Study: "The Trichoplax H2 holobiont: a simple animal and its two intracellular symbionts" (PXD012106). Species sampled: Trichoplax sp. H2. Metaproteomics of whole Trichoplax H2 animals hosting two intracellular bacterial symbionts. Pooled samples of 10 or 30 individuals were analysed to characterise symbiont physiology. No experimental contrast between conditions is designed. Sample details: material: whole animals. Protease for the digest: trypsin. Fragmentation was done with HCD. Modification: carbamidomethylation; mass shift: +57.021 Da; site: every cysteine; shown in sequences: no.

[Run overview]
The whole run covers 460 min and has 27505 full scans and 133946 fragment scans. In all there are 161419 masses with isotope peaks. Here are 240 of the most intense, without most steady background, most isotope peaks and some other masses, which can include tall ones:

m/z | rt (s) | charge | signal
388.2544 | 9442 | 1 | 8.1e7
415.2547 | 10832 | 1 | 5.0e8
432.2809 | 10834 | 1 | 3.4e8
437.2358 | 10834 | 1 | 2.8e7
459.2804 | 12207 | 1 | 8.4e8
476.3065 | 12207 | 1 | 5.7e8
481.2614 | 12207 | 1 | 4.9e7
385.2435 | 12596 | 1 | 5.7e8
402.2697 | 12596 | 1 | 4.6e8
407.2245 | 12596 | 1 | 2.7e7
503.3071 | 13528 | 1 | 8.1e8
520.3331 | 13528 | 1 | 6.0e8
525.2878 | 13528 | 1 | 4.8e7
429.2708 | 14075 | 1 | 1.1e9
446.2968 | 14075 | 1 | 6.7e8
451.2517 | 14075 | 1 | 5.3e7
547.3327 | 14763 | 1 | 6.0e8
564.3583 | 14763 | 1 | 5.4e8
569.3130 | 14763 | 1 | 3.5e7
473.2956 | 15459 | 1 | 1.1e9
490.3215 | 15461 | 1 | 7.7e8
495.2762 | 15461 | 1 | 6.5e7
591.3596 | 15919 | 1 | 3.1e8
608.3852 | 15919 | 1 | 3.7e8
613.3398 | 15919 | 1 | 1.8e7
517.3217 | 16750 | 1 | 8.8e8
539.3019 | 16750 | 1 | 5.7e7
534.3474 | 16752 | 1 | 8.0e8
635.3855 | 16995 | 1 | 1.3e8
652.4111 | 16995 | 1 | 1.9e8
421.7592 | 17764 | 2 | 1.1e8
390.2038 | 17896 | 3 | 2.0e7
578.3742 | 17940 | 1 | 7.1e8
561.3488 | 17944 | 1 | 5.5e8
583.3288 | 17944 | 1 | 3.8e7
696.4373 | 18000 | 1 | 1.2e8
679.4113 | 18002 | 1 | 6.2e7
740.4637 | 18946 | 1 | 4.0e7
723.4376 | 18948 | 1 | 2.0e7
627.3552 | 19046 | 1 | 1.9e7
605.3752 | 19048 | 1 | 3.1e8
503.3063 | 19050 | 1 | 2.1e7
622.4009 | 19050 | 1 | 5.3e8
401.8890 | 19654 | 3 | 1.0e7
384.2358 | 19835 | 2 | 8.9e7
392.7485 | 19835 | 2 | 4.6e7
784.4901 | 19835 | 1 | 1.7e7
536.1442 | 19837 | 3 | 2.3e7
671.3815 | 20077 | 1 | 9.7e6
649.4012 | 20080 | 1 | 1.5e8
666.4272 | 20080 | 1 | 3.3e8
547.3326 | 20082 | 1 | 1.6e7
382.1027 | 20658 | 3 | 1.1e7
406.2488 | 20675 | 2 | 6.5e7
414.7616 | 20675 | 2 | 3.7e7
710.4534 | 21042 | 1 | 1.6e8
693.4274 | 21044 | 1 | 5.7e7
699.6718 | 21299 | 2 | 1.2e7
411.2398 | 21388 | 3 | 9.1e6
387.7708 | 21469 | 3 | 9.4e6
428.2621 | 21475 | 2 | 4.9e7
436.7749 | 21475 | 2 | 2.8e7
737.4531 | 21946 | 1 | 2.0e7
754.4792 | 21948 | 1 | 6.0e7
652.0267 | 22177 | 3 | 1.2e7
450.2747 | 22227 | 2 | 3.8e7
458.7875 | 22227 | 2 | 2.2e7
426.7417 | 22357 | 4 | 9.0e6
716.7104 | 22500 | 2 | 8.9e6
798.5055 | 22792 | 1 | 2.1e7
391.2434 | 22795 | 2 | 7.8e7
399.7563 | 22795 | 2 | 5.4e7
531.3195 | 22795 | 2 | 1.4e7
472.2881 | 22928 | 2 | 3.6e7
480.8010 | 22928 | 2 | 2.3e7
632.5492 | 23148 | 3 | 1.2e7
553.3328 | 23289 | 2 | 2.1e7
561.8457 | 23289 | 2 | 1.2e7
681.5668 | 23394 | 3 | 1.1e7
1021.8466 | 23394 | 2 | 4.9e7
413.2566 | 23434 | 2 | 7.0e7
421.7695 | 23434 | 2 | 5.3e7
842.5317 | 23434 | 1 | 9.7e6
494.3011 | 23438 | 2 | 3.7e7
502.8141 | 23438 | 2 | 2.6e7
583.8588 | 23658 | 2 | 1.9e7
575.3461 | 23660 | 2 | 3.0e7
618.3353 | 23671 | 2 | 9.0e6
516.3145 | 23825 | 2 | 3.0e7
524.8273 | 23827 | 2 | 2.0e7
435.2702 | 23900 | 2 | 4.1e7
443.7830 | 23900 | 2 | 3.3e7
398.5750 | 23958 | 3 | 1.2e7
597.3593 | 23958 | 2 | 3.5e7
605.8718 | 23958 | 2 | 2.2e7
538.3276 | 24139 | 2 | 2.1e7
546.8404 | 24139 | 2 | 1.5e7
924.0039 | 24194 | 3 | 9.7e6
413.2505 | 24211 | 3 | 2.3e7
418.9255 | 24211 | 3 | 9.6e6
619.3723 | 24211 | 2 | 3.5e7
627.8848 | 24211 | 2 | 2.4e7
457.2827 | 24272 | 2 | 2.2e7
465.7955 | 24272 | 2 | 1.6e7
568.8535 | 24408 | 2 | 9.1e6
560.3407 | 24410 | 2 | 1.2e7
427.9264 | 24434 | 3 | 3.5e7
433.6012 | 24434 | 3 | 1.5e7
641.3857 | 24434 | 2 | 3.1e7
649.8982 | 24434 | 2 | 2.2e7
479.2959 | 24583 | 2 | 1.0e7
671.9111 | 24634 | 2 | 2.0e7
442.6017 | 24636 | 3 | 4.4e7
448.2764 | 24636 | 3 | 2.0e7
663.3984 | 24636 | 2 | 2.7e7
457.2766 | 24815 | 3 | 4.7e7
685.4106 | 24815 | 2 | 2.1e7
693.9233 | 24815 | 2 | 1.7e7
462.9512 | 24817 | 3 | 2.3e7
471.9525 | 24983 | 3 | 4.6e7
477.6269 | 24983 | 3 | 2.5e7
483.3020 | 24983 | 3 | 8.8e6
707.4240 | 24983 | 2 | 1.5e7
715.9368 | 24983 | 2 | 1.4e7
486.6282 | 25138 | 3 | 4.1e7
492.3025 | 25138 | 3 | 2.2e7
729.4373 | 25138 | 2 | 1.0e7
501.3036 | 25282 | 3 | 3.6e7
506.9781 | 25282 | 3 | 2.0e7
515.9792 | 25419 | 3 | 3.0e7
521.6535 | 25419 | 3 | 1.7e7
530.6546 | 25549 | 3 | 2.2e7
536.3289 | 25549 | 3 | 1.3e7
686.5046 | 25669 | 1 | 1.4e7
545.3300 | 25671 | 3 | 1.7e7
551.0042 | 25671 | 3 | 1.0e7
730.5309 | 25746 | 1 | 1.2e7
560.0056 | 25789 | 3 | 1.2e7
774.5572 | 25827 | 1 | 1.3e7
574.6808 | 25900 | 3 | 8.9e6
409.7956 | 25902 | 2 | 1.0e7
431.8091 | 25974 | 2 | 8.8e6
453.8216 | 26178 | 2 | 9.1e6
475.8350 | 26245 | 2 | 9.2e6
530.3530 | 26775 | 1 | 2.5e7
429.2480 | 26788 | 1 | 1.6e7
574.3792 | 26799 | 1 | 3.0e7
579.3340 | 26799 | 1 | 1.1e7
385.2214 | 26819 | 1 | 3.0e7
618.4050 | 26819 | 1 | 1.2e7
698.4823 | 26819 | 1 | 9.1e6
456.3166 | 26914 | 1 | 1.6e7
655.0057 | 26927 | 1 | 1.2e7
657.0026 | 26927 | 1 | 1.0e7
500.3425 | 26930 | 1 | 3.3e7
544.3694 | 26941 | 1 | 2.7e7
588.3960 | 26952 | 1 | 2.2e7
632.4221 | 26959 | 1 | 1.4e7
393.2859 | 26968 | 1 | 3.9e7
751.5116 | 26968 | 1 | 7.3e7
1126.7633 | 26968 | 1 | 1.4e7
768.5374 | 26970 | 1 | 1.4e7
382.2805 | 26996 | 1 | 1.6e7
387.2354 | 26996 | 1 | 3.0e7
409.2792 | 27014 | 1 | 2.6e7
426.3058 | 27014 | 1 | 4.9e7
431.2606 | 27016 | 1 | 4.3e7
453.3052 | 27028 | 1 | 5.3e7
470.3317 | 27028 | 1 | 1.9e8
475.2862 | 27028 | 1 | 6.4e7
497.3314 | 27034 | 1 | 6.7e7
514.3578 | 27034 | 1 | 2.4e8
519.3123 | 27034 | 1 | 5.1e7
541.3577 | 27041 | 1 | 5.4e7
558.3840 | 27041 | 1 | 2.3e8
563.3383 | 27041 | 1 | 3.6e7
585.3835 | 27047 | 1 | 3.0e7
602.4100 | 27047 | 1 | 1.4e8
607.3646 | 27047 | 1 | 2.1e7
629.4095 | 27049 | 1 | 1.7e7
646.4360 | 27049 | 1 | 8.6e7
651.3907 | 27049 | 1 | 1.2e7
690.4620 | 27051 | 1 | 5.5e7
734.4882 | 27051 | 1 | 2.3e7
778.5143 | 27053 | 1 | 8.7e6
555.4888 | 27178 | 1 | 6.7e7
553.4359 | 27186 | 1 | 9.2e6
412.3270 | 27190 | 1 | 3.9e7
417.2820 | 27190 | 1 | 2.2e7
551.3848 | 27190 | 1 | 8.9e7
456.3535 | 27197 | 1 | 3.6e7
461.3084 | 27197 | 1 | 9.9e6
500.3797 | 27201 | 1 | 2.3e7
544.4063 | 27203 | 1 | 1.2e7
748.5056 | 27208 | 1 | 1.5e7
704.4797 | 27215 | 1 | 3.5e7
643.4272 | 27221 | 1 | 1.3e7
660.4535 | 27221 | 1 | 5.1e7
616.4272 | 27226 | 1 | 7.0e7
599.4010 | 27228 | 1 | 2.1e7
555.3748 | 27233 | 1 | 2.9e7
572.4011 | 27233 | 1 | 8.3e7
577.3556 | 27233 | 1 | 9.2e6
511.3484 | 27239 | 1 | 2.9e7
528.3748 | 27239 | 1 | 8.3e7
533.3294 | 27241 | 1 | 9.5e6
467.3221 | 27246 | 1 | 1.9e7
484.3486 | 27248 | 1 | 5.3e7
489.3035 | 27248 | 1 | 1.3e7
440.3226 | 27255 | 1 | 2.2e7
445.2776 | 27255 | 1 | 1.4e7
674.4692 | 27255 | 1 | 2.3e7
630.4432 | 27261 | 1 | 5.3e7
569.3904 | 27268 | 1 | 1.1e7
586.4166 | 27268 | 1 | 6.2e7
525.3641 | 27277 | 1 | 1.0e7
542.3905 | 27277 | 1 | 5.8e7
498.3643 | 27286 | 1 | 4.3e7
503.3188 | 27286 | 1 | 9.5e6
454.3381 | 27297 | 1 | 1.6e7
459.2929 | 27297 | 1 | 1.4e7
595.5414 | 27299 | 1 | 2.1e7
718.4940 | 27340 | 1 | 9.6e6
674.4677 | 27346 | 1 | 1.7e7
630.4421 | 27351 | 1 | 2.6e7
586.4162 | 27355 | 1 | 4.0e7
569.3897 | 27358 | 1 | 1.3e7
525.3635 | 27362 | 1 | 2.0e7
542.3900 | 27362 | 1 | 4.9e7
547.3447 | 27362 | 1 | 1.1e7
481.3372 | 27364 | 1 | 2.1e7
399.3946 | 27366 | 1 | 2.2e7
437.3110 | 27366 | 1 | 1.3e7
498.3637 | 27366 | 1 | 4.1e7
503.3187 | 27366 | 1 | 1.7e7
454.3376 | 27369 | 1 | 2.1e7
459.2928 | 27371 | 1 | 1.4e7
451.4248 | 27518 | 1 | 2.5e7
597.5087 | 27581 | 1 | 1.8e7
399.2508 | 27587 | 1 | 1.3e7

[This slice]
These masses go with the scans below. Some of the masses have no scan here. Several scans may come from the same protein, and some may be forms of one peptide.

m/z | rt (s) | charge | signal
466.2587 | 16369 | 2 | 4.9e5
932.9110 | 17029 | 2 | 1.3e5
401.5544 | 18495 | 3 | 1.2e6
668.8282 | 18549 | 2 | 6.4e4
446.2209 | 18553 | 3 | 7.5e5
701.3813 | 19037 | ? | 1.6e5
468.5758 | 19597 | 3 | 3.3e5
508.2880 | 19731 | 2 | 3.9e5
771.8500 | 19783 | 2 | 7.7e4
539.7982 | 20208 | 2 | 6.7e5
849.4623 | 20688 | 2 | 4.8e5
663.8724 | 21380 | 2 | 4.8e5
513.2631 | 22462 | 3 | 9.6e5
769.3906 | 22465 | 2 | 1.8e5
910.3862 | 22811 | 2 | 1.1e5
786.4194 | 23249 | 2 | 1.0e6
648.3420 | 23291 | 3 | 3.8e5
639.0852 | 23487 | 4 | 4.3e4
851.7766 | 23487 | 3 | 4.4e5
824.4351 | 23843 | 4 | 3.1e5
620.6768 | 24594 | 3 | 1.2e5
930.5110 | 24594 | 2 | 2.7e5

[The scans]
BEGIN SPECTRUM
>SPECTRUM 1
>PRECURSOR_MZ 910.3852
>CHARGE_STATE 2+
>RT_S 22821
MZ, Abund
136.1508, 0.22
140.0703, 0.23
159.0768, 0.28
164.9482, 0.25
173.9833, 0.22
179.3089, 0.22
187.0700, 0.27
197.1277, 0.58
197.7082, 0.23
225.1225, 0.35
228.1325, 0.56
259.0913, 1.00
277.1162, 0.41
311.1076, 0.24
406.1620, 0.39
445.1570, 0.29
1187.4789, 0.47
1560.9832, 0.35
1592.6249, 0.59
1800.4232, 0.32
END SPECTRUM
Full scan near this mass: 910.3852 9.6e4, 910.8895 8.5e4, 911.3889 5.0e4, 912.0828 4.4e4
Explained peaks: none
Candidate peptides: none found

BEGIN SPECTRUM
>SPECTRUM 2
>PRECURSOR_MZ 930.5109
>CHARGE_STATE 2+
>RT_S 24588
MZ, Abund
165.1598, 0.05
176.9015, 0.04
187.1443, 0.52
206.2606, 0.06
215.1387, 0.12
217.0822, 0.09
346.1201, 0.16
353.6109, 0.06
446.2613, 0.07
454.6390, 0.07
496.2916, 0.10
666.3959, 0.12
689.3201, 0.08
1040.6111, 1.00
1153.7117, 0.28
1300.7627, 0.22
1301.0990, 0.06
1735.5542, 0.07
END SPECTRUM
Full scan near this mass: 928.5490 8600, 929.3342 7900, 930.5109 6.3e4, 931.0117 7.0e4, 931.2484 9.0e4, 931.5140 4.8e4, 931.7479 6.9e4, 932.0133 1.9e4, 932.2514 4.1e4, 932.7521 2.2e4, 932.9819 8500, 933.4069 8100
Explained peaks: y4+ at 446.2613, y9+ at 1040.6111, y11+ +FL at 1300.7627, b2+ +TL at 215.1387, a2+ at 187.1443, SE internal at 217.0822, LPVW internal at 496.2916, PVWLVA internal at 666.3959
Candidate peptides:
  TLSEEFLPVWLVAVEK - probable
Source protein: Uncharacterized protein (TRIADDRAFT_37628, B3RW70, Trichoplax adhaerens)

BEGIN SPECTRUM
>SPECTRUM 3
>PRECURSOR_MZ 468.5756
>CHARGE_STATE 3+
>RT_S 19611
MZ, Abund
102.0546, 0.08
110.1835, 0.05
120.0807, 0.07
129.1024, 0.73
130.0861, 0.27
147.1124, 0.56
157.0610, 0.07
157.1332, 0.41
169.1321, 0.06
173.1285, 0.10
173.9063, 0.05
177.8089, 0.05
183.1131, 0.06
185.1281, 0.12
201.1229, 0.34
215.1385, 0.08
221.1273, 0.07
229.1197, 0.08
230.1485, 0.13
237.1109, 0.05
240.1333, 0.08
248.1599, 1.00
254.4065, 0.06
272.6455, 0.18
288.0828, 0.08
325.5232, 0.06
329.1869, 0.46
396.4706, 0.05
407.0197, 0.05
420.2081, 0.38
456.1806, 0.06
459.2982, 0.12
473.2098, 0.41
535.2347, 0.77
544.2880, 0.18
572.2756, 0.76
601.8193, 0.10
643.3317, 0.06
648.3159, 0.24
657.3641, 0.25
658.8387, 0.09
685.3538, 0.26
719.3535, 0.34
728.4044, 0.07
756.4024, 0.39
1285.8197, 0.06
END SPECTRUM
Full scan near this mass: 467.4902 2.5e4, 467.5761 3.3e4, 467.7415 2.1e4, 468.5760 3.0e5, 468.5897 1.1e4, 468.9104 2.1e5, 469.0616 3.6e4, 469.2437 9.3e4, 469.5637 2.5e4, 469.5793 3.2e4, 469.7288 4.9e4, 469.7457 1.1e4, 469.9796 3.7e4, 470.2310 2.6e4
Explained peaks: y1+ +K at 147.1124, y2+ +T at 248.1599, y4+ +GD at 420.2081, y5+ +D at 535.2347, y6+ +L at 648.3159, y7+ +A at 719.3535, y11++ at 601.8193, y12++ +N at 658.8387, b4+ at 473.2098, b4++ at 237.1109, b5+ +V at 572.2756, b6+ +I at 685.3538, b7+ +A at 756.4024, y1-H2O+ at 129.1024, y1-NH3+ at 130.0861, y2-H2O+ at 230.1485, b4-NH3+ at 456.1806, a6+ at 657.3641, a7+ at 728.4044, IA-CO internal at 157.1332, IA internal at 185.1281, LD-CO internal at 201.1229, LD internal at 229.1197, DGD internal at 288.0828
Candidate peptides:
  SNDRVIALDGDTK - confident
Source protein: Transketolase (TRIADDRAFT_37809, B3S0U4, Trichoplax adhaerens)

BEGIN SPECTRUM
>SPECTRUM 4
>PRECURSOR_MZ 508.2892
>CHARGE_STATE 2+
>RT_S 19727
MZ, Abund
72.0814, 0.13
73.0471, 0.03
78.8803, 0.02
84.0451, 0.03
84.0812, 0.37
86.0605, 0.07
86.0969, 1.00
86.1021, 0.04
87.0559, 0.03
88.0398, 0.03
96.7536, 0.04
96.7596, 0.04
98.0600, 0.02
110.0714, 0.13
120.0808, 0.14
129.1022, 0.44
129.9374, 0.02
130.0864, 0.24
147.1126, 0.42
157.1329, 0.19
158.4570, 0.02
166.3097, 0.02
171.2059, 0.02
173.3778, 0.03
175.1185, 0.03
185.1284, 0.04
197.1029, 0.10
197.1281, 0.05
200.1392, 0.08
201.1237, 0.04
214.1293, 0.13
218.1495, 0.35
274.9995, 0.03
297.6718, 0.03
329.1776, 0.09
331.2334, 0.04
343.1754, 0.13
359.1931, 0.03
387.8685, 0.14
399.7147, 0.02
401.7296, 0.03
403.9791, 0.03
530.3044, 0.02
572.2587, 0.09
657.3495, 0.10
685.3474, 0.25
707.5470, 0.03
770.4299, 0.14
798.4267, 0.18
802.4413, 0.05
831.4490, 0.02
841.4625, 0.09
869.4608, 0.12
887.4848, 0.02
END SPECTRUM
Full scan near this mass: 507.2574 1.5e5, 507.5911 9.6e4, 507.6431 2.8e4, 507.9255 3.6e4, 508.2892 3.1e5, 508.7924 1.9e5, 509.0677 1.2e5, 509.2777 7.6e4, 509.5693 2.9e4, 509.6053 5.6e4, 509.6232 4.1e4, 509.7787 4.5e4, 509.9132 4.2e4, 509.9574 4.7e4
Explained peaks: y1+ +K at 147.1126, y2+ +A at 218.1495, y3+ +I at 331.2334, y7+ at 802.4413, y7++ at 401.7296, b2+ +GR at 214.1293, b5+ +PTC at 572.2587, b6+ +L at 685.3474, b6++ at 343.1754, b7+ +I at 798.4267, b7++ at 399.7147, b8+ +A at 869.4608, y1-H2O+ at 129.1022, y1-NH3+ at 130.0864, y2-H2O+ at 200.1392, y2-NH3+ at 201.1237, b2-NH3+ at 197.1029, a6+ at 657.3495, a7+ at 770.4299, IA-CO internal at 157.1329, IA internal at 185.1284, imm. K-NH3 at 84.0812, imm. L/I at 86.0969
Candidate peptides:
  GRPTCLIAK - confident
Source protein: Transketolase (TRIADDRAFT_37809, B3S0U4, Trichoplax adhaerens)

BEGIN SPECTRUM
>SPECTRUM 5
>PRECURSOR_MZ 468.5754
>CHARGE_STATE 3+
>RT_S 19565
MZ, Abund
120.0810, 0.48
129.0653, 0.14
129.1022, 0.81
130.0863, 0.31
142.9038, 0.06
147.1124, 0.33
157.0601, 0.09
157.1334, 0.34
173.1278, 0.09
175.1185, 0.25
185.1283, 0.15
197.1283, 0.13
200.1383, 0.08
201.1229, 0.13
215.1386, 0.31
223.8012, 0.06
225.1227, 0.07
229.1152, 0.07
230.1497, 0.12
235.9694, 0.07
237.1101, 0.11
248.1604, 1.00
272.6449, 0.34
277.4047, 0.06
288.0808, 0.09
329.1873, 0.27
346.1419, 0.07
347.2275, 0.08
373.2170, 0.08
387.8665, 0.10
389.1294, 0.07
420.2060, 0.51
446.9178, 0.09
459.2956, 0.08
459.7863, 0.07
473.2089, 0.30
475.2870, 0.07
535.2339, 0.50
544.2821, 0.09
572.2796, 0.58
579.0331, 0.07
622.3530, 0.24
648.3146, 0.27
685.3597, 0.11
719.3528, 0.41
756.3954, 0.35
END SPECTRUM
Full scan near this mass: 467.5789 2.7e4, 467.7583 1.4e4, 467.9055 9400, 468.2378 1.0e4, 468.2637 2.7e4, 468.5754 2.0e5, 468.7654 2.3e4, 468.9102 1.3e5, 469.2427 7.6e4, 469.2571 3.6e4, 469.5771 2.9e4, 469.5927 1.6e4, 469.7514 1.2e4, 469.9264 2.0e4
The same precursor as scan 3. Recurring here: scan 3's b6+, b7+, y1+, y2+, y4+, y5+, y6+ and y7+.
Explained peaks: y1+ +K at 147.1124, y2+ +T at 248.1604, y4+ +GD at 420.2060, y5+ +D at 535.2339, y6+ +L at 648.3146, y7+ +A at 719.3528, b4+ at 473.2089, b4++ at 237.1101, b5+ +V at 572.2796, b6+ +I at 685.3597, b7+ +A at 756.3954, y1-H2O+ at 129.1022, y1-NH3+ at 130.0863, y2-H2O+ at 230.1497, a5+ at 544.2821, IA-CO internal at 157.1334, IA internal at 185.1283, LD-CO internal at 201.1229, LD internal at 229.1152, DGD internal at 288.0808, DGDT internal at 389.1294
Candidate peptides:
  SNDRVIALDGDTK - confident
Source protein: Transketolase (TRIADDRAFT_37809, B3S0U4, Trichoplax adhaerens)

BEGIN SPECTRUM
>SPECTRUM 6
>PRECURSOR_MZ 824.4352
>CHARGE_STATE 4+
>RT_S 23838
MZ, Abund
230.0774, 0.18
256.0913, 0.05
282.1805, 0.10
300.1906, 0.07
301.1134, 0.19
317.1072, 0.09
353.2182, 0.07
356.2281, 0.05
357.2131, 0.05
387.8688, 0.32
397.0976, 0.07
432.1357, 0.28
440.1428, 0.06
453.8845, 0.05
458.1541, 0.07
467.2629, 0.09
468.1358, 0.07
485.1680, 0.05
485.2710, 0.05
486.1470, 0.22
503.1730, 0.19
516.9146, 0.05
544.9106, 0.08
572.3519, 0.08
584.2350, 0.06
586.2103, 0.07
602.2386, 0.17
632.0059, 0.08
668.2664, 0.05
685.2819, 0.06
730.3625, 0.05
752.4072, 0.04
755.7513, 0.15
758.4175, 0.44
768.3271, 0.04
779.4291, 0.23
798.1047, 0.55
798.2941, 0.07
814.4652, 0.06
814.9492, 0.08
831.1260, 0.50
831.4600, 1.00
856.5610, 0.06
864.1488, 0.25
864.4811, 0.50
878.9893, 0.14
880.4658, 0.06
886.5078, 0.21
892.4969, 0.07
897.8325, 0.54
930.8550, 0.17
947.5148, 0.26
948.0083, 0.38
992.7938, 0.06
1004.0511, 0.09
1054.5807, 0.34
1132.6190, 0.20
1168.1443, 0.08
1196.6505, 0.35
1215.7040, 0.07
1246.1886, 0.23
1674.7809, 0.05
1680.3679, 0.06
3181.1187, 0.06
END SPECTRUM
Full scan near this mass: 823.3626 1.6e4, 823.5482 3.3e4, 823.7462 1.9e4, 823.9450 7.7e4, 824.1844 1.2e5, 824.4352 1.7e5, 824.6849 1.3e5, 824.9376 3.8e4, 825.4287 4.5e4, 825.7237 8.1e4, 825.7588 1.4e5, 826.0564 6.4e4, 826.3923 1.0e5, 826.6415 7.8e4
Explained peaks: y5+ at 572.3519, y7+ +GE at 758.4175, y8+ +K at 886.5078, y16++ at 814.4652, y17++ +E at 878.9893, y18++ +H at 947.5148, y18+++ at 632.0059, y19++ +L at 1004.0511, y20++ +T at 1054.5807, y22++ +GV at 1132.6190, y23++ +A at 1168.1443, y24++ +G at 1196.6505, y24+++ at 798.1047, y25++ +V at 1246.1886, y25+++ at 831.1260, y26+++ +V at 864.1488, y27+++ +T at 897.8325, y28+++ +V at 930.8550, b3+ +SDN at 317.1072, b4+ +D at 432.1357, b5+ +A at 503.1730, b6+ +V at 602.2386, b5-H2O+ at 485.1680, b5-NH3+ at 486.1470, b6-H2O+ at 584.2350, b7-H2O+ at 685.2819, DN internal at 230.0774, VTV-H2O internal at 282.1805, VTV internal at 300.1906, NDA internal at 301.1134, TVVG internal at 357.2131, y25+++ isotope at 831.4600, y26+++ isotope at 864.4811, y18++ isotope at 948.0083
Candidate peptides:
  SDNDAVTVVGAGVTLHEAISAANTLKGEGINIR selected as M+2 - confident
Source protein: Transketolase (TRIADDRAFT_37809, B3S0U4, Trichoplax adhaerens)

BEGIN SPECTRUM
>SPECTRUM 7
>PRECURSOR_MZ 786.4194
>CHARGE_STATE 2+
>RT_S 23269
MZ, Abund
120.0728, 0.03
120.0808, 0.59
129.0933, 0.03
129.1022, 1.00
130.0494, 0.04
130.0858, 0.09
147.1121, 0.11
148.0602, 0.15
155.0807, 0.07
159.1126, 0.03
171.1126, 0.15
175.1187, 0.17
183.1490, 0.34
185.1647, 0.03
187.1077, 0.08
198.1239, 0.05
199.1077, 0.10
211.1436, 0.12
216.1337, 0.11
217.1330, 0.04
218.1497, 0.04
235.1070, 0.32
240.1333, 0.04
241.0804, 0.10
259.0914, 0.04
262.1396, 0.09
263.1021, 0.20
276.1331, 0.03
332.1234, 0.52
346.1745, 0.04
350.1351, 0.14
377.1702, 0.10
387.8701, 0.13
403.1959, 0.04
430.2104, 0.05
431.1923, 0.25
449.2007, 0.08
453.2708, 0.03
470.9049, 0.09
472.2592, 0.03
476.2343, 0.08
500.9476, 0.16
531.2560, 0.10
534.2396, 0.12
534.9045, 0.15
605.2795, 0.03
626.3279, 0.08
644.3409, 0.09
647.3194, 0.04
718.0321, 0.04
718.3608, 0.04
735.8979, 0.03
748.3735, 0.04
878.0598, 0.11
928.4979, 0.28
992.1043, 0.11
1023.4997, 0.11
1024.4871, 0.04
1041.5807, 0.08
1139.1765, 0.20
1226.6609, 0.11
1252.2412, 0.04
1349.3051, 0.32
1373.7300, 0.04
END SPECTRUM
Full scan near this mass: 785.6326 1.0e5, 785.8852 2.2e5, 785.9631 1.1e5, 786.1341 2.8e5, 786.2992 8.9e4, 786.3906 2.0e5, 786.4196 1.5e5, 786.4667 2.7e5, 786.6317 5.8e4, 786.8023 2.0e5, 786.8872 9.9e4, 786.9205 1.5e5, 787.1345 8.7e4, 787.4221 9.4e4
Explained peaks: y1+ +K at 147.1121, y2+ +D at 262.1396, y3+ +D at 377.1702, y4+ +V at 476.2343, y5+ +E at 605.2795, y6+ +L at 718.3608, y8+ +PI at 928.4979, y9+ +L at 1041.5807, y11+ +GQ at 1226.6609, y12+ +F at 1373.7300, y13++ +P at 735.8979, b2+ +TP at 199.1077, b3+ +F at 346.1745, b4+ +G at 403.1959, b5+ +Q at 531.2560, b6+ +L at 644.3409, y1-H2O+ at 129.1022, y1-NH3+ at 130.0858, b6-H2O+ at 626.3279, a2+ at 171.1126, PFGQ internal at 430.2104, PILE internal at 453.2708, imm. F at 120.0808
Candidate peptides:
  TPFGQLPILEVDDK - confident
Source protein: Uncharacterized protein (TRIADDRAFT_37628, B3RW70, Trichoplax adhaerens)
Probable co-eluting peptide: DFSVVFQTLKEEE, charge 2, m/z 785.89; its peaks: y1+ at 148.0602, b2+ at 263.1021, b3+ at 350.1351, b4+ at 449.2007, y4+ at 534.2396, y5+ at 647.3194, y6+ at 748.3735, y8+ at 1023.4997

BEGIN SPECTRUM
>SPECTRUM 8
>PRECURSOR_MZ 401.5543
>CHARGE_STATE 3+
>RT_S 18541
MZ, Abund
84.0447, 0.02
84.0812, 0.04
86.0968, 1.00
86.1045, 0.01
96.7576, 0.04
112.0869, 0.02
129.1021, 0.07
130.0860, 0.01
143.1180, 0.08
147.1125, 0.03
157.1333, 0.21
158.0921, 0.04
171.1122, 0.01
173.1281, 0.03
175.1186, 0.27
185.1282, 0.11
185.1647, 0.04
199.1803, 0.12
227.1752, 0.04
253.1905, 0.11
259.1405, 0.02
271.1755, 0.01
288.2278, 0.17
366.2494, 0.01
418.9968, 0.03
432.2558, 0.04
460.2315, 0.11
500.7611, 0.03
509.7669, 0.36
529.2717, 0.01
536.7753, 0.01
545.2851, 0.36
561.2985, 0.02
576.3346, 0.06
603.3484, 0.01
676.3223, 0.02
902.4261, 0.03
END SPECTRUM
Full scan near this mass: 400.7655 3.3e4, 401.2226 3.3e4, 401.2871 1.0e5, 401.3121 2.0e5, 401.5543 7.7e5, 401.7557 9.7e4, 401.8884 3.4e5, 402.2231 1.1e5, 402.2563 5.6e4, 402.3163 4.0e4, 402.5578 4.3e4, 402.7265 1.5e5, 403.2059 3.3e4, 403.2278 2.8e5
Explained peaks: y1+ +R at 175.1186, y4+ +GVT at 432.2558, y5+ +E at 561.2985, y6+ +D at 676.3223, y8++ +SR at 460.2315, y9++ +V at 509.7669, y10++ +A at 545.2851, b2+ +IA at 185.1282, y1-NH3+ at 158.0921, y2-NH3+ at 259.1405, y8-NH3+ at 902.4261, y9-H2O++ at 500.7611, y10-NH3++ at 536.7753, a2+ at 157.1333, AV-CO internal at 143.1180, AV internal at 171.1122, imm. E-H2O at 84.0447, imm. L/I at 86.0968, imm. R-NH3 at 112.0869
Candidate peptides:
  IAVSRDEGVTR - confident
Source protein: Translocon-associated protein subunit gamma (TRIADDRAFT_57750, B3S0B2, Trichoplax adhaerens)

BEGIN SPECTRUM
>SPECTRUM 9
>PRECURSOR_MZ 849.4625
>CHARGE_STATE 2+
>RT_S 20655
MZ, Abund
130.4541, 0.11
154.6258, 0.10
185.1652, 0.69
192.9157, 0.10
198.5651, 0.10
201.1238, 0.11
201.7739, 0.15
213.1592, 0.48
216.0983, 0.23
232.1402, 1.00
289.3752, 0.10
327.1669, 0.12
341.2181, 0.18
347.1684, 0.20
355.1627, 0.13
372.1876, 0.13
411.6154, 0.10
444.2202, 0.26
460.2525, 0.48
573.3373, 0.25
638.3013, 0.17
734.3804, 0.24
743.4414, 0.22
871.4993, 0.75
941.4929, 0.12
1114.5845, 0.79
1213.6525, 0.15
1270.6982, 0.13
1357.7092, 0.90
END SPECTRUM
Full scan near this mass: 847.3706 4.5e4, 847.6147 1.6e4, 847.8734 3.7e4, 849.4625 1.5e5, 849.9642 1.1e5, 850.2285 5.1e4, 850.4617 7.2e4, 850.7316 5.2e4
Explained peaks: y2+ +GR at 232.1402, y3+ +D at 347.1684, y4+ +L at 460.2525, y5+ +I at 573.3373, y7+ +GL at 743.4414, y9+ +GA at 871.4993, y11+ +NE at 1114.5845, y12+ +V at 1213.6525, y14+ +SG at 1357.7092, b2+ +LV at 213.1592, b3+ +Q at 341.2181, y15-H2O++ at 734.3804, a2+ at 185.1652, QS internal at 216.0983, VQSG internal at 372.1876
Candidate peptides:
  LVQSGVNEGAGLILDGR - confident
Source protein: methylmalonate-semialdehyde dehydrogenase (CoA acylating) (TRIADDRAFT_36962, B3RL88, Trichoplax adhaerens)

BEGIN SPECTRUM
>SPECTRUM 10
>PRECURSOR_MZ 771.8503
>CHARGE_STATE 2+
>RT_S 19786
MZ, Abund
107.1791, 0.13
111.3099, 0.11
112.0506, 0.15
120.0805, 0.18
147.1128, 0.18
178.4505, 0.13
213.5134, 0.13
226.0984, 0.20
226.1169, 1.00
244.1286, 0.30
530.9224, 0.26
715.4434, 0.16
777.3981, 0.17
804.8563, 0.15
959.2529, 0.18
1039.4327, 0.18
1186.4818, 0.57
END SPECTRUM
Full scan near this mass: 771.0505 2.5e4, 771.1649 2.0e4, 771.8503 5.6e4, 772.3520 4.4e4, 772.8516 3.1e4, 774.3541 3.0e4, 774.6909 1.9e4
Explained peaks: y1+ +K at 147.1128, y8+ at 1039.4327, y9+ +F at 1186.4818, b3+ +GSV at 244.1286, b3-H2O+ at 226.1169, imm. F at 120.0805
Candidate peptides:
  GSVLFEECNCLSK - probable
Source protein: Solute carrier organic anion transporter family member (TRIADDRAFT_1002, B3S1M5, Trichoplax adhaerens)

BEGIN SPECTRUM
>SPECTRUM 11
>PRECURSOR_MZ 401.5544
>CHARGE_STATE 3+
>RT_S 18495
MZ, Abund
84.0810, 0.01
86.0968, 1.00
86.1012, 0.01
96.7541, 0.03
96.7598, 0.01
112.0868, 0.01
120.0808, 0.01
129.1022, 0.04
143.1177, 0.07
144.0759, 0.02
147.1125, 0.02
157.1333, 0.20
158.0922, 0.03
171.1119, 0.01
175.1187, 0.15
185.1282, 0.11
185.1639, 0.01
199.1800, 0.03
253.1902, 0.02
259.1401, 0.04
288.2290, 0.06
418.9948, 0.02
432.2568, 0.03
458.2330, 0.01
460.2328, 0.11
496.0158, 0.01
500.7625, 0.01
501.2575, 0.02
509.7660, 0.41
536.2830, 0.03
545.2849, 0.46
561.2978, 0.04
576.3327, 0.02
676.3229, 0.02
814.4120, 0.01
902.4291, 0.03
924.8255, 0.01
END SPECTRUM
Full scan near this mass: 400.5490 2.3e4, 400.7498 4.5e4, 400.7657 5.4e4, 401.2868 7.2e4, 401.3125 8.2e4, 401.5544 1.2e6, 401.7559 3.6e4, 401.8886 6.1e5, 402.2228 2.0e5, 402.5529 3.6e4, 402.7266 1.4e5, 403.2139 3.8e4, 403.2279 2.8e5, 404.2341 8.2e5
Same precursor as scan 8. Shared peaks include scan 8's b2+, y1+, y4+, y5+, y6+, y8++, y9++ and y10++.
Explained peaks: y1+ +R at 175.1187, y4+ +GVT at 432.2568, y5+ +E at 561.2978, y6+ +D at 676.3229, y8++ +SR at 460.2328, y9++ +V at 509.7660, y10++ +A at 545.2849, b2+ +IA at 185.1282, y1-NH3+ at 158.0922, y2-NH3+ at 259.1401, y7-H2O+ at 814.4120, y8-NH3+ at 902.4291, y9-H2O++ at 500.7625, y9-NH3++ at 501.2575, y10-H2O++ at 536.2830, a2+ at 157.1333, AV-CO internal at 143.1177, AV internal at 171.1119, VSRD internal at 458.2330, imm. L/I at 86.0968, imm. R-NH3 at 112.0868
Candidate peptides:
  IAVSRDEGVTR - confident
Source protein: Translocon-associated protein subunit gamma (TRIADDRAFT_57750, B3S0B2, Trichoplax adhaerens)

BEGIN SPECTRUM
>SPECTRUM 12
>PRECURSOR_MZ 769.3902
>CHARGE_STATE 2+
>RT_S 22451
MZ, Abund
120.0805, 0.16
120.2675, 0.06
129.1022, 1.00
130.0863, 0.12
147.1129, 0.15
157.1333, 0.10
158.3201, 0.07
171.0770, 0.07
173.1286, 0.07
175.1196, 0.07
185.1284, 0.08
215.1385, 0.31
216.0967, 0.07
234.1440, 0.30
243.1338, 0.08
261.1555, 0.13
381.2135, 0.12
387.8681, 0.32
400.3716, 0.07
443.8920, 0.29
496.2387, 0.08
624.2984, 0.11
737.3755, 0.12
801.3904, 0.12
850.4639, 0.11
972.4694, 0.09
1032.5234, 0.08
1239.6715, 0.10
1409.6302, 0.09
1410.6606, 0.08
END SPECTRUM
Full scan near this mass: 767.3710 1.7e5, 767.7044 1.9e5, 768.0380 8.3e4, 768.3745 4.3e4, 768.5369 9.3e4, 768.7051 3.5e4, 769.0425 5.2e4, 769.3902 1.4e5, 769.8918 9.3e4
Explained peaks: y1+ +K at 147.1129, y2+ +S at 234.1440, y3+ +F at 381.2135, y4+ +D at 496.2387, y5+ +Q at 624.2984, y6+ +L at 737.3755, y7+ +L at 850.4639, b7+ at 801.3904, y1-H2O+ at 129.1022, y1-NH3+ at 130.0863, imm. F at 120.0805
Candidate peptides:
  KSEDDLLLQDFSK - confident
Source protein: Translocon-associated protein subunit gamma (TRIADDRAFT_57750, B3S0B2, Trichoplax adhaerens)

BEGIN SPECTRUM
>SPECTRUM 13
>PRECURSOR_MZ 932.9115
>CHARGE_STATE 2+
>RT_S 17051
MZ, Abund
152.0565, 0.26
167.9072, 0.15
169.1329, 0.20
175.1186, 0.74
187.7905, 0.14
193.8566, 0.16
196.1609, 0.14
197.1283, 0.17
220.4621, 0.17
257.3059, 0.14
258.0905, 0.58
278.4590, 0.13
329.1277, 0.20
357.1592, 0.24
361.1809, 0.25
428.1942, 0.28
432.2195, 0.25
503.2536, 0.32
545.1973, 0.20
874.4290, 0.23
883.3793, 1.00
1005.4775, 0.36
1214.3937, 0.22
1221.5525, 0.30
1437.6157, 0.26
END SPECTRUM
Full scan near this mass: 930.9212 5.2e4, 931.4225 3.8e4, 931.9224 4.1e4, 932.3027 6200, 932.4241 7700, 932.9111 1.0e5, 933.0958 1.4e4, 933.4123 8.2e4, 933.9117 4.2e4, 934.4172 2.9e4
Explained peaks: y1+ +R at 175.1186, y3+ +AD at 361.1809, y4+ +A at 432.2195, y5+ +A at 503.2536, y9+ at 874.4290, y10+ +M at 1005.4775, y12+ +SE at 1221.5525, y14+ +TD at 1437.6157, y17++ +PCA at 883.3793, b2+ +VP at 197.1283, b3+ +C at 357.1592, b4+ +A at 428.1942, a2+ at 169.1329, PC internal at 258.0905, PCA internal at 329.1277, PCATD internal at 545.1973
Candidate peptides:
  VPCATDSEMNSAVAAADR - confident
Source protein: methylmalonate-semialdehyde dehydrogenase (CoA acylating) (TRIADDRAFT_36962, B3RL88, Trichoplax adhaerens)

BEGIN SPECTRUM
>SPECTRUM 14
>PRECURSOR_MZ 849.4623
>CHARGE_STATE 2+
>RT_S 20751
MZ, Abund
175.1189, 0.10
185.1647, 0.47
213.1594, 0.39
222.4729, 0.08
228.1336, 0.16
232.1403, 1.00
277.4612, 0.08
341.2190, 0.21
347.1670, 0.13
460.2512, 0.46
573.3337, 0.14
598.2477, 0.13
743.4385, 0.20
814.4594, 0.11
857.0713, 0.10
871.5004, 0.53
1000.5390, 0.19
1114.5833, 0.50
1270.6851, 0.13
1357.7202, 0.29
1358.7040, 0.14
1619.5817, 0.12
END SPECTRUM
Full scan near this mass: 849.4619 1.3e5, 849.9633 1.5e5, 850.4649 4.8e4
Same precursor as scan 9, but 2 min later. Shared peaks include that scan's y2+, y3+, y4+, y5+, y7+, y9+, y11+ and y14+.
Explained peaks: y1+ +R at 175.1189, y2+ +G at 232.1403, y3+ +D at 347.1670, y4+ +L at 460.2512, y5+ +I at 573.3337, y7+ +GL at 743.4385, y9+ +GA at 871.5004, y10+ +E at 1000.5390, y11+ +N at 1114.5833, y13+ +GV at 1270.6851, y14+ +S at 1357.7202, b2+ +LV at 213.1594, b3+ +Q at 341.2190, a2+ at 185.1647, VQ internal at 228.1336
Candidate peptides:
  LVQSGVNEGAGLILDGR - confident
Source protein: methylmalonate-semialdehyde dehydrogenase (CoA acylating) (TRIADDRAFT_36962, B3RL88, Trichoplax adhaerens)

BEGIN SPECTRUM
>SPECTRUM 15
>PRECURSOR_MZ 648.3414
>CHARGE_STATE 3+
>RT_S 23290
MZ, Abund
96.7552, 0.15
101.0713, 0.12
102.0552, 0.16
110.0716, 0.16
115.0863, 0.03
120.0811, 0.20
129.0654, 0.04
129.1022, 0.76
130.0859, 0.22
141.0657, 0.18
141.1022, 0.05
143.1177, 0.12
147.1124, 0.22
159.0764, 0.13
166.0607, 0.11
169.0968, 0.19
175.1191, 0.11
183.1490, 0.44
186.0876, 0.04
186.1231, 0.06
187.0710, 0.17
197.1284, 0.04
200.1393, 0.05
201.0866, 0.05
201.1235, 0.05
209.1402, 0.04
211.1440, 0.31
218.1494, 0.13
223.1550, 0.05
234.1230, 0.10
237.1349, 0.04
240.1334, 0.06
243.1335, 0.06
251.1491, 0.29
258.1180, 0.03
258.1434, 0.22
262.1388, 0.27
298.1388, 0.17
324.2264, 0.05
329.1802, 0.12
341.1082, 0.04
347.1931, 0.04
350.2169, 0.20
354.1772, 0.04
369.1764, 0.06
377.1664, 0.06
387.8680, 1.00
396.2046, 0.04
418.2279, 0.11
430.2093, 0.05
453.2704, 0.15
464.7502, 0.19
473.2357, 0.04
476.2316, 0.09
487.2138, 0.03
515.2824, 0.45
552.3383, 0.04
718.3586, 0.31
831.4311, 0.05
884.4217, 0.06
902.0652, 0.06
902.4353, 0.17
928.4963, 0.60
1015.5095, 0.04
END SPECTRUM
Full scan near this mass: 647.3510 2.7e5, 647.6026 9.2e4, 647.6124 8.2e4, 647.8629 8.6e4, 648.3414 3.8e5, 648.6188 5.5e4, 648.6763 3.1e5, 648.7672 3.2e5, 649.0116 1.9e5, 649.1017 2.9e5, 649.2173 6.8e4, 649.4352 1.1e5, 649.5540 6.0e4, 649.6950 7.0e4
Compared with scan 7, this peptide measures about 371.18 Da heavier. Shared peaks include that scan's y1+, y2+, y3+, y4+, y6+ and y8+. Moved by the same mass: that scan's b5+ to 902.4353 (b9+ here), b6+ to 1015.5095 (b10+ here).
Explained peaks: y1+ +K at 147.1124, y2+ +D at 262.1388, y3+ +D at 377.1664, y4+ +V at 476.2316, y6+ +LE at 718.3586, y8+ +PI at 928.4963, y8++ at 464.7502, b2+ +AD at 187.0710, b5+ +GKT at 473.2357, b9+ at 902.4353, b10+ +L at 1015.5095, y1-H2O+ at 129.1022, y1-NH3+ at 130.0859, b4-H2O+ at 354.1772, b9-H2O+ at 884.4217, a2+ at 159.0764, LPI internal at 324.2264, PFGQ internal at 430.2093, PILE internal at 453.2704, PILEV internal at 552.3383, imm. Q at 101.0713, imm. E at 102.0552, imm. F at 120.0811
Candidate peptides:
  ADGKTPFGQLPILEVDDK - confident
Source protein: Uncharacterized protein (TRIADDRAFT_37628, B3RW70, Trichoplax adhaerens)

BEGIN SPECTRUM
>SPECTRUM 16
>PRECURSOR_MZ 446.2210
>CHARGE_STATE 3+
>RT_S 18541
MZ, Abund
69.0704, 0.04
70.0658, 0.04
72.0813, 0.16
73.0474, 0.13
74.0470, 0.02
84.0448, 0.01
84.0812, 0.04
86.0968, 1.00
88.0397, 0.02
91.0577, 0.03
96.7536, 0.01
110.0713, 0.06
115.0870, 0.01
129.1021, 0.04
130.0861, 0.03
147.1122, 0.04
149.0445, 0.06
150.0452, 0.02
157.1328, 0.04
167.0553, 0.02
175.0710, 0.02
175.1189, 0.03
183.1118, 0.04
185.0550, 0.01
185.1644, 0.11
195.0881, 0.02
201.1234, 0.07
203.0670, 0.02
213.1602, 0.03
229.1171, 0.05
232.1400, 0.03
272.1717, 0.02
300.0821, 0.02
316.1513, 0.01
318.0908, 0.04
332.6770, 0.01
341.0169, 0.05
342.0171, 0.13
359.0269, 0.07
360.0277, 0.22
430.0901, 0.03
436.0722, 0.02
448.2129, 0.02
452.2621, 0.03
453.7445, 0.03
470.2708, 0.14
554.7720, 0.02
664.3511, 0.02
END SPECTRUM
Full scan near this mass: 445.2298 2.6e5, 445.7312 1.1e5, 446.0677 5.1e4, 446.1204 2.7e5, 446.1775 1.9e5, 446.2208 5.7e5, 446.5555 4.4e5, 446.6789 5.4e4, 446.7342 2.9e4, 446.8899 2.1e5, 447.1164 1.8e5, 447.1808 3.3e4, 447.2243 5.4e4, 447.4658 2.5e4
Explained peaks: y1+ +R at 175.1189, y2+ +P at 272.1717, y4+ +PT at 470.2708, y6+ +GH at 664.3511, y6++ at 332.6770, y8++ +LE at 453.7445, y10++ +SD at 554.7720, b2+ +ID at 229.1171, b3+ +S at 316.1513, y4-H2O+ at 452.2621, a2+ at 201.1234, DS-CO internal at 175.0710, DS-H2O internal at 185.0550, GH internal at 195.0881, DS internal at 203.0670, DSD-H2O internal at 300.0821, DSD internal at 318.0908, imm. P at 70.0658, imm. E-H2O at 84.0448, imm. L/I at 86.0968, imm. D at 88.0397, imm. H at 110.0713
Candidate peptides:
  IDSDLEGHPTPR - confident
Source protein: Transketolase (TRIADDRAFT_37809, B3S0U4, Trichoplax adhaerens)

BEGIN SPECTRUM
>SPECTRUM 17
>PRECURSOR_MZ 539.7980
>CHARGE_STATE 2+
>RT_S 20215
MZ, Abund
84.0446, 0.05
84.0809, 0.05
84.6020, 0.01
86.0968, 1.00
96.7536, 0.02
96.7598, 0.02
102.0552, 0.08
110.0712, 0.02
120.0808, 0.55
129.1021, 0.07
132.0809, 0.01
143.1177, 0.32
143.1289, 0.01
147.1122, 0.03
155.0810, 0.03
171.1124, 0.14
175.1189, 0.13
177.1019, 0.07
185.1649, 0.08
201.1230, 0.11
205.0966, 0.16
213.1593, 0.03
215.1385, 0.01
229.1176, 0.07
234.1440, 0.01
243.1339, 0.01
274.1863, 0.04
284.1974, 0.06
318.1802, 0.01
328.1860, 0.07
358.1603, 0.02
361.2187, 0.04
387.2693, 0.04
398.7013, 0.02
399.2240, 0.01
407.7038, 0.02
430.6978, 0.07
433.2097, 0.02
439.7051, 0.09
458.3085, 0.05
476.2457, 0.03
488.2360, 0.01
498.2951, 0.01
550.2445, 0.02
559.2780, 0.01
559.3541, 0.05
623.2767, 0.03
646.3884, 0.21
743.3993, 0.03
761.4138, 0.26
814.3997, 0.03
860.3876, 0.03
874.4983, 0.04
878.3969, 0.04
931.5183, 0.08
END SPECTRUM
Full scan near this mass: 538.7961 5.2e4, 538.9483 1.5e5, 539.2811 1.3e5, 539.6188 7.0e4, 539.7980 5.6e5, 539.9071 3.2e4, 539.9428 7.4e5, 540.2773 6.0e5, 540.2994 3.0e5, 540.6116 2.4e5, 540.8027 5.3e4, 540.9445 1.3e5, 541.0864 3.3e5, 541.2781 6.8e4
Explained peaks: y1+ +R at 175.1189, y2+ +V at 274.1863, y3+ +I at 387.2693, y4+ +A at 458.3085, y5+ +T at 559.3541, y6+ +S at 646.3884, y7+ +D at 761.4138, y8+ +I at 874.4983, y9+ +G at 931.5183, b2+ +FG at 205.0966, b3+ +I at 318.1802, b4+ +D at 433.2097, y7-H2O+ at 743.3993, a2+ at 177.1019, IV-CO internal at 185.1649, ID-CO internal at 201.1230, IV internal at 213.1593, ID internal at 229.1176, imm. L/I at 86.0968, imm. F at 120.0808
Candidate peptides:
  FGIDSTAIVR - confident
Source protein: Transketolase (TRIADDRAFT_37809, B3S0U4, Trichoplax adhaerens)
Probable co-eluting peptide: AVLVDLEPGTM(+15.99)DSVR, charge 3, m/z 539.94; its peaks: b2+ at 171.1124, b3+ at 284.1974, y3+ at 361.2187, y4+ at 476.2457, y5+ at 623.2767, y8+ at 878.3969

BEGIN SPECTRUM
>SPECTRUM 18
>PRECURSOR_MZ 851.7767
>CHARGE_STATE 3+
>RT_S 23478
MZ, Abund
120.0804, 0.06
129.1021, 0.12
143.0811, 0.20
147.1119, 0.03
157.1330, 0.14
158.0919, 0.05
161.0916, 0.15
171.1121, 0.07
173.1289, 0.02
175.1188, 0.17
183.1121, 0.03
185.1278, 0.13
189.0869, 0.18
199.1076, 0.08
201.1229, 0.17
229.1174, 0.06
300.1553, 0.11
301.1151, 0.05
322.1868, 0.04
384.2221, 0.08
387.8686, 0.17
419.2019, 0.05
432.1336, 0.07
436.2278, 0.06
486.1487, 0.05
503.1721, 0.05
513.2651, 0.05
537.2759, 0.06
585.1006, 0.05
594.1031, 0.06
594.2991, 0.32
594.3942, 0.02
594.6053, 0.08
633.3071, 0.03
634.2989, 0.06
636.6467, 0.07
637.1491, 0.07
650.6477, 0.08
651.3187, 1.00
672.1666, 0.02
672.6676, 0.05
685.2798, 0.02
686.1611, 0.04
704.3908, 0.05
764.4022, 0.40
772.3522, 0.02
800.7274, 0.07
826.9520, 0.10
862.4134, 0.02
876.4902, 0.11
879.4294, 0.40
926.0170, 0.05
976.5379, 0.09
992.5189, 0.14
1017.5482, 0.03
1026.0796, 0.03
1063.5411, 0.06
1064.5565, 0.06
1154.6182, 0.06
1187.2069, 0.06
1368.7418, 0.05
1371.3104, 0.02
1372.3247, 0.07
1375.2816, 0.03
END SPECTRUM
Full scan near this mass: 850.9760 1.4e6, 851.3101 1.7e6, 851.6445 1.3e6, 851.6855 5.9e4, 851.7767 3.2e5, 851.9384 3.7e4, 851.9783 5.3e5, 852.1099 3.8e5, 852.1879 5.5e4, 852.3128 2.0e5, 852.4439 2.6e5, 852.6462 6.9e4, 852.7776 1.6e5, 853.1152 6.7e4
Explained peaks: y1+ +K at 147.1119, y7+ at 704.3908, y10+ +EAI at 1017.5482, y11+ +H at 1154.6182, y13+ +TL at 1368.7418, y17++ at 826.9520, y18++ +V at 876.4902, y19++ +V at 926.0170, y20++ +T at 976.5379, y21++ +V at 1026.0796, b4+ at 432.1336, b5+ +A at 503.1721, y1-H2O+ at 129.1021, b5-NH3+ at 486.1487, b7-H2O+ at 685.2798
Candidate peptides:
  SDNDAVTVVGAGVTLHEAISAANTLK - probable
Source protein: Transketolase (TRIADDRAFT_37809, B3S0U4, Trichoplax adhaerens)

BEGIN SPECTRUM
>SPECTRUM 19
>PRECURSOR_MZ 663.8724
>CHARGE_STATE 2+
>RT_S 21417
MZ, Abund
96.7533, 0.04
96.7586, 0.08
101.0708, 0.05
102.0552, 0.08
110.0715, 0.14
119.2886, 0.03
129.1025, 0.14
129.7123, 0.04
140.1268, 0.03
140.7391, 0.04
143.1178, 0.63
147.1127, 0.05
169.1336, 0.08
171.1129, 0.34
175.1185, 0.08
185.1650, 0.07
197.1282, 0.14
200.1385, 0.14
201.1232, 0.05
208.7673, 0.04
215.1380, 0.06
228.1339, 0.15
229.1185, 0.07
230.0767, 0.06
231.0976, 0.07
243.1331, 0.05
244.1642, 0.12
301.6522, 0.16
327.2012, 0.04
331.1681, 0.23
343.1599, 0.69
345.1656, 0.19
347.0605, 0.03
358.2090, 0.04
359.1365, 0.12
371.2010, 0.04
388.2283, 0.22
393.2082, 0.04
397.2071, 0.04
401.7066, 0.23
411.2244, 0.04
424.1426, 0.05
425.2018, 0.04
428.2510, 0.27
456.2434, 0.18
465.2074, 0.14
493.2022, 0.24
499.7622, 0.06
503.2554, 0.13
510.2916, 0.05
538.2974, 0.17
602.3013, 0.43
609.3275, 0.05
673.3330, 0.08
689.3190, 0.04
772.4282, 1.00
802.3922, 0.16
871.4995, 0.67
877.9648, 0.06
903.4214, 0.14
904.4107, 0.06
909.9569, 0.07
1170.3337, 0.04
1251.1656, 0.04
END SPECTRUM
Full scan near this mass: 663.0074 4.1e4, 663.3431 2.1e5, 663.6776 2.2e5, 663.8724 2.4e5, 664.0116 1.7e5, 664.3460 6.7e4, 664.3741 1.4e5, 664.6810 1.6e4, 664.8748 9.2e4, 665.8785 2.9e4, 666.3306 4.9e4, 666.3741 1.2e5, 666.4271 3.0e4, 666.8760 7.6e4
Explained peaks: y1+ +R at 175.1185, y3+ +VN at 388.2283, y4+ +D at 503.2554, y6++ +IV at 358.2090, y7+ +G at 772.4282, y8+ +V at 871.4995, b2+ +LD at 229.1185, b3+ +N at 343.1599, b4+ +L at 456.2434, y3-NH3+ at 371.2010, a2+ at 201.1232, a4+ at 428.2510, NLV internal at 327.2012
Candidate peptides:
  LDNLVGIVDVNR - confident
Source protein: Transketolase (TRIADDRAFT_37809, B3S0U4, Trichoplax adhaerens)

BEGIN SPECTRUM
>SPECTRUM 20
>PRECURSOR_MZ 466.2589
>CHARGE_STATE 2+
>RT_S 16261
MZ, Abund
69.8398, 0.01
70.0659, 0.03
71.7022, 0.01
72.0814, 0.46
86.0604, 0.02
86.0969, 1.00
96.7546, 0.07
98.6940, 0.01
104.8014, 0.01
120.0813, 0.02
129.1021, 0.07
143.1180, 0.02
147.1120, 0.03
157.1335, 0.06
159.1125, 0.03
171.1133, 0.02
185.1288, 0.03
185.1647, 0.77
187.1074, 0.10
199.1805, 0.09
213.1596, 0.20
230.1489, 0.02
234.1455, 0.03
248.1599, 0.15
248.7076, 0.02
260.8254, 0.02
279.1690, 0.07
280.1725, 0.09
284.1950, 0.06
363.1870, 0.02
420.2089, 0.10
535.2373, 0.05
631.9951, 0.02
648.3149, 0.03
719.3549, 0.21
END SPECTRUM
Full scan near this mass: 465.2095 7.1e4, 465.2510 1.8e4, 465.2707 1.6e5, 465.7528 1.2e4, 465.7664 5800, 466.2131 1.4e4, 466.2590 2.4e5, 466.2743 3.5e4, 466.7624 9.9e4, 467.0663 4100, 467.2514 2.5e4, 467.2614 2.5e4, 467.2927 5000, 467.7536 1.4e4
Relative to scan 5, the neutral mass is about 472.20 Da lighter. Recurring here: scan 5's y1+, y2+, y4+, y5+, y6+ and y7+. Shifted by that mass: scan 5's b6+ to 213.1596 (b2+ here), b7+ to 284.1950 (b3+ here).
Explained peaks: y1+ +K at 147.1120, y2+ +T at 248.1599, y3+ +D at 363.1870, y4+ +G at 420.2089, y5+ +D at 535.2373, y6+ +L at 648.3149, y7+ +A at 719.3549, b2+ +VI at 213.1596, b3+ +A at 284.1950, y1-H2O+ at 129.1021, y2-H2O+ at 230.1489, a2+ at 185.1647, IA-CO internal at 157.1335, IA internal at 185.1288, imm. V at 72.0814, imm. L/I at 86.0969
Candidate peptides:
  VIALDGDTK - confident
Source protein: Transketolase (TRIADDRAFT_37809, B3S0U4, Trichoplax adhaerens)

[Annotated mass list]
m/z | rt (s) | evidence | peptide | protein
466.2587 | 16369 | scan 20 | VIALDGDTK | Transketolase (B3S0U4)
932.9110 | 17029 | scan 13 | VPCATDSEMNSAVAAADR | methylmalonate-semialdehyde dehydrogenase (CoA acylating) (B3RL88)
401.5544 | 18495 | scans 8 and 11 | IAVSRDEGVTR | Translocon-associated protein subunit gamma (B3S0B2)
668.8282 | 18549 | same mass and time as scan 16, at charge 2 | IDSDLEGHPTPR | Transketolase (B3S0U4)
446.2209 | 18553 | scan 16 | IDSDLEGHPTPR | Transketolase (B3S0U4)
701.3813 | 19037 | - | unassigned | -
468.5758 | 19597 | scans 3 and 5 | SNDRVIALDGDTK | Transketolase (B3S0U4)
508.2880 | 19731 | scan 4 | GRPTCLIAK | Transketolase (B3S0U4)
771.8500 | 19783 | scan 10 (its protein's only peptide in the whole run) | GSVLFEECNCLSK | Solute carrier organic anion transporter family member (B3S1M5) (rests on one peptide)
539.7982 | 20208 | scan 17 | FGIDSTAIVR | Transketolase (B3S0U4)
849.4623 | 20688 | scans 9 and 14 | LVQSGVNEGAGLILDGR | methylmalonate-semialdehyde dehydrogenase (CoA acylating) (B3RL88)
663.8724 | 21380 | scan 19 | LDNLVGIVDVNR | Transketolase (B3S0U4)
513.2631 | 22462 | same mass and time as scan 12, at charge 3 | KSEDDLLLQDFSK | Translocon-associated protein subunit gamma (B3S0B2)
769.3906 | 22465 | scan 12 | KSEDDLLLQDFSK | Translocon-associated protein subunit gamma (B3S0B2)
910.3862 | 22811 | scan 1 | unassigned | -
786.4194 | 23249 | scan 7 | TPFGQLPILEVDDK | Uncharacterized protein (B3RW70)
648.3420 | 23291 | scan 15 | ADGKTPFGQLPILEVDDK | Uncharacterized protein (B3RW70)
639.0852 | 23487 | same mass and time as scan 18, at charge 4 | SDNDAVTVVGAGVTLHEAISAANTLK | Transketolase (B3S0U4)
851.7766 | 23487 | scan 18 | SDNDAVTVVGAGVTLHEAISAANTLK | Transketolase (B3S0U4)
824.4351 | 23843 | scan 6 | SDNDAVTVVGAGVTLHEAISAANTLKGEGINIR selected as M+2 | Transketolase (B3S0U4)
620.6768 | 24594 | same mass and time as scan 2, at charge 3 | TLSEEFLPVWLVAVEK | Uncharacterized protein (B3RW70)
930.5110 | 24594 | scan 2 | TLSEEFLPVWLVAVEK | Uncharacterized protein (B3RW70)

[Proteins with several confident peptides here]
- Scans 2, 7 and 15: 3 peptides of Uncharacterized protein (TRIADDRAFT_37628, B3RW70, Trichoplax adhaerens). These scans cover residues 44-61 and 122-137 of its 205 residues.
- Scans 3, 4, 5, 6, 16, 17, 18, 19 and 20: 8 peptides of Transketolase (TRIADDRAFT_37809, B3S0U4, Trichoplax adhaerens). These scans cover residues 104-115, 176-187, 237-245, 334-346, 501-533 and 608-617 of its 624 residues.
- Scans 8, 11 and 12: 2 peptides of Translocon-associated protein subunit gamma (TRIADDRAFT_57750, B3S0B2, Trichoplax adhaerens). These scans cover residues 8-20 and 86-96 of its 139 residues.
- Scans 9, 13 and 14: 2 peptides of methylmalonate-semialdehyde dehydrogenase (CoA acylating) (TRIADDRAFT_36962, B3RL88, Trichoplax adhaerens). These scans cover residues 44-61 and 343-359 of its 507 residues.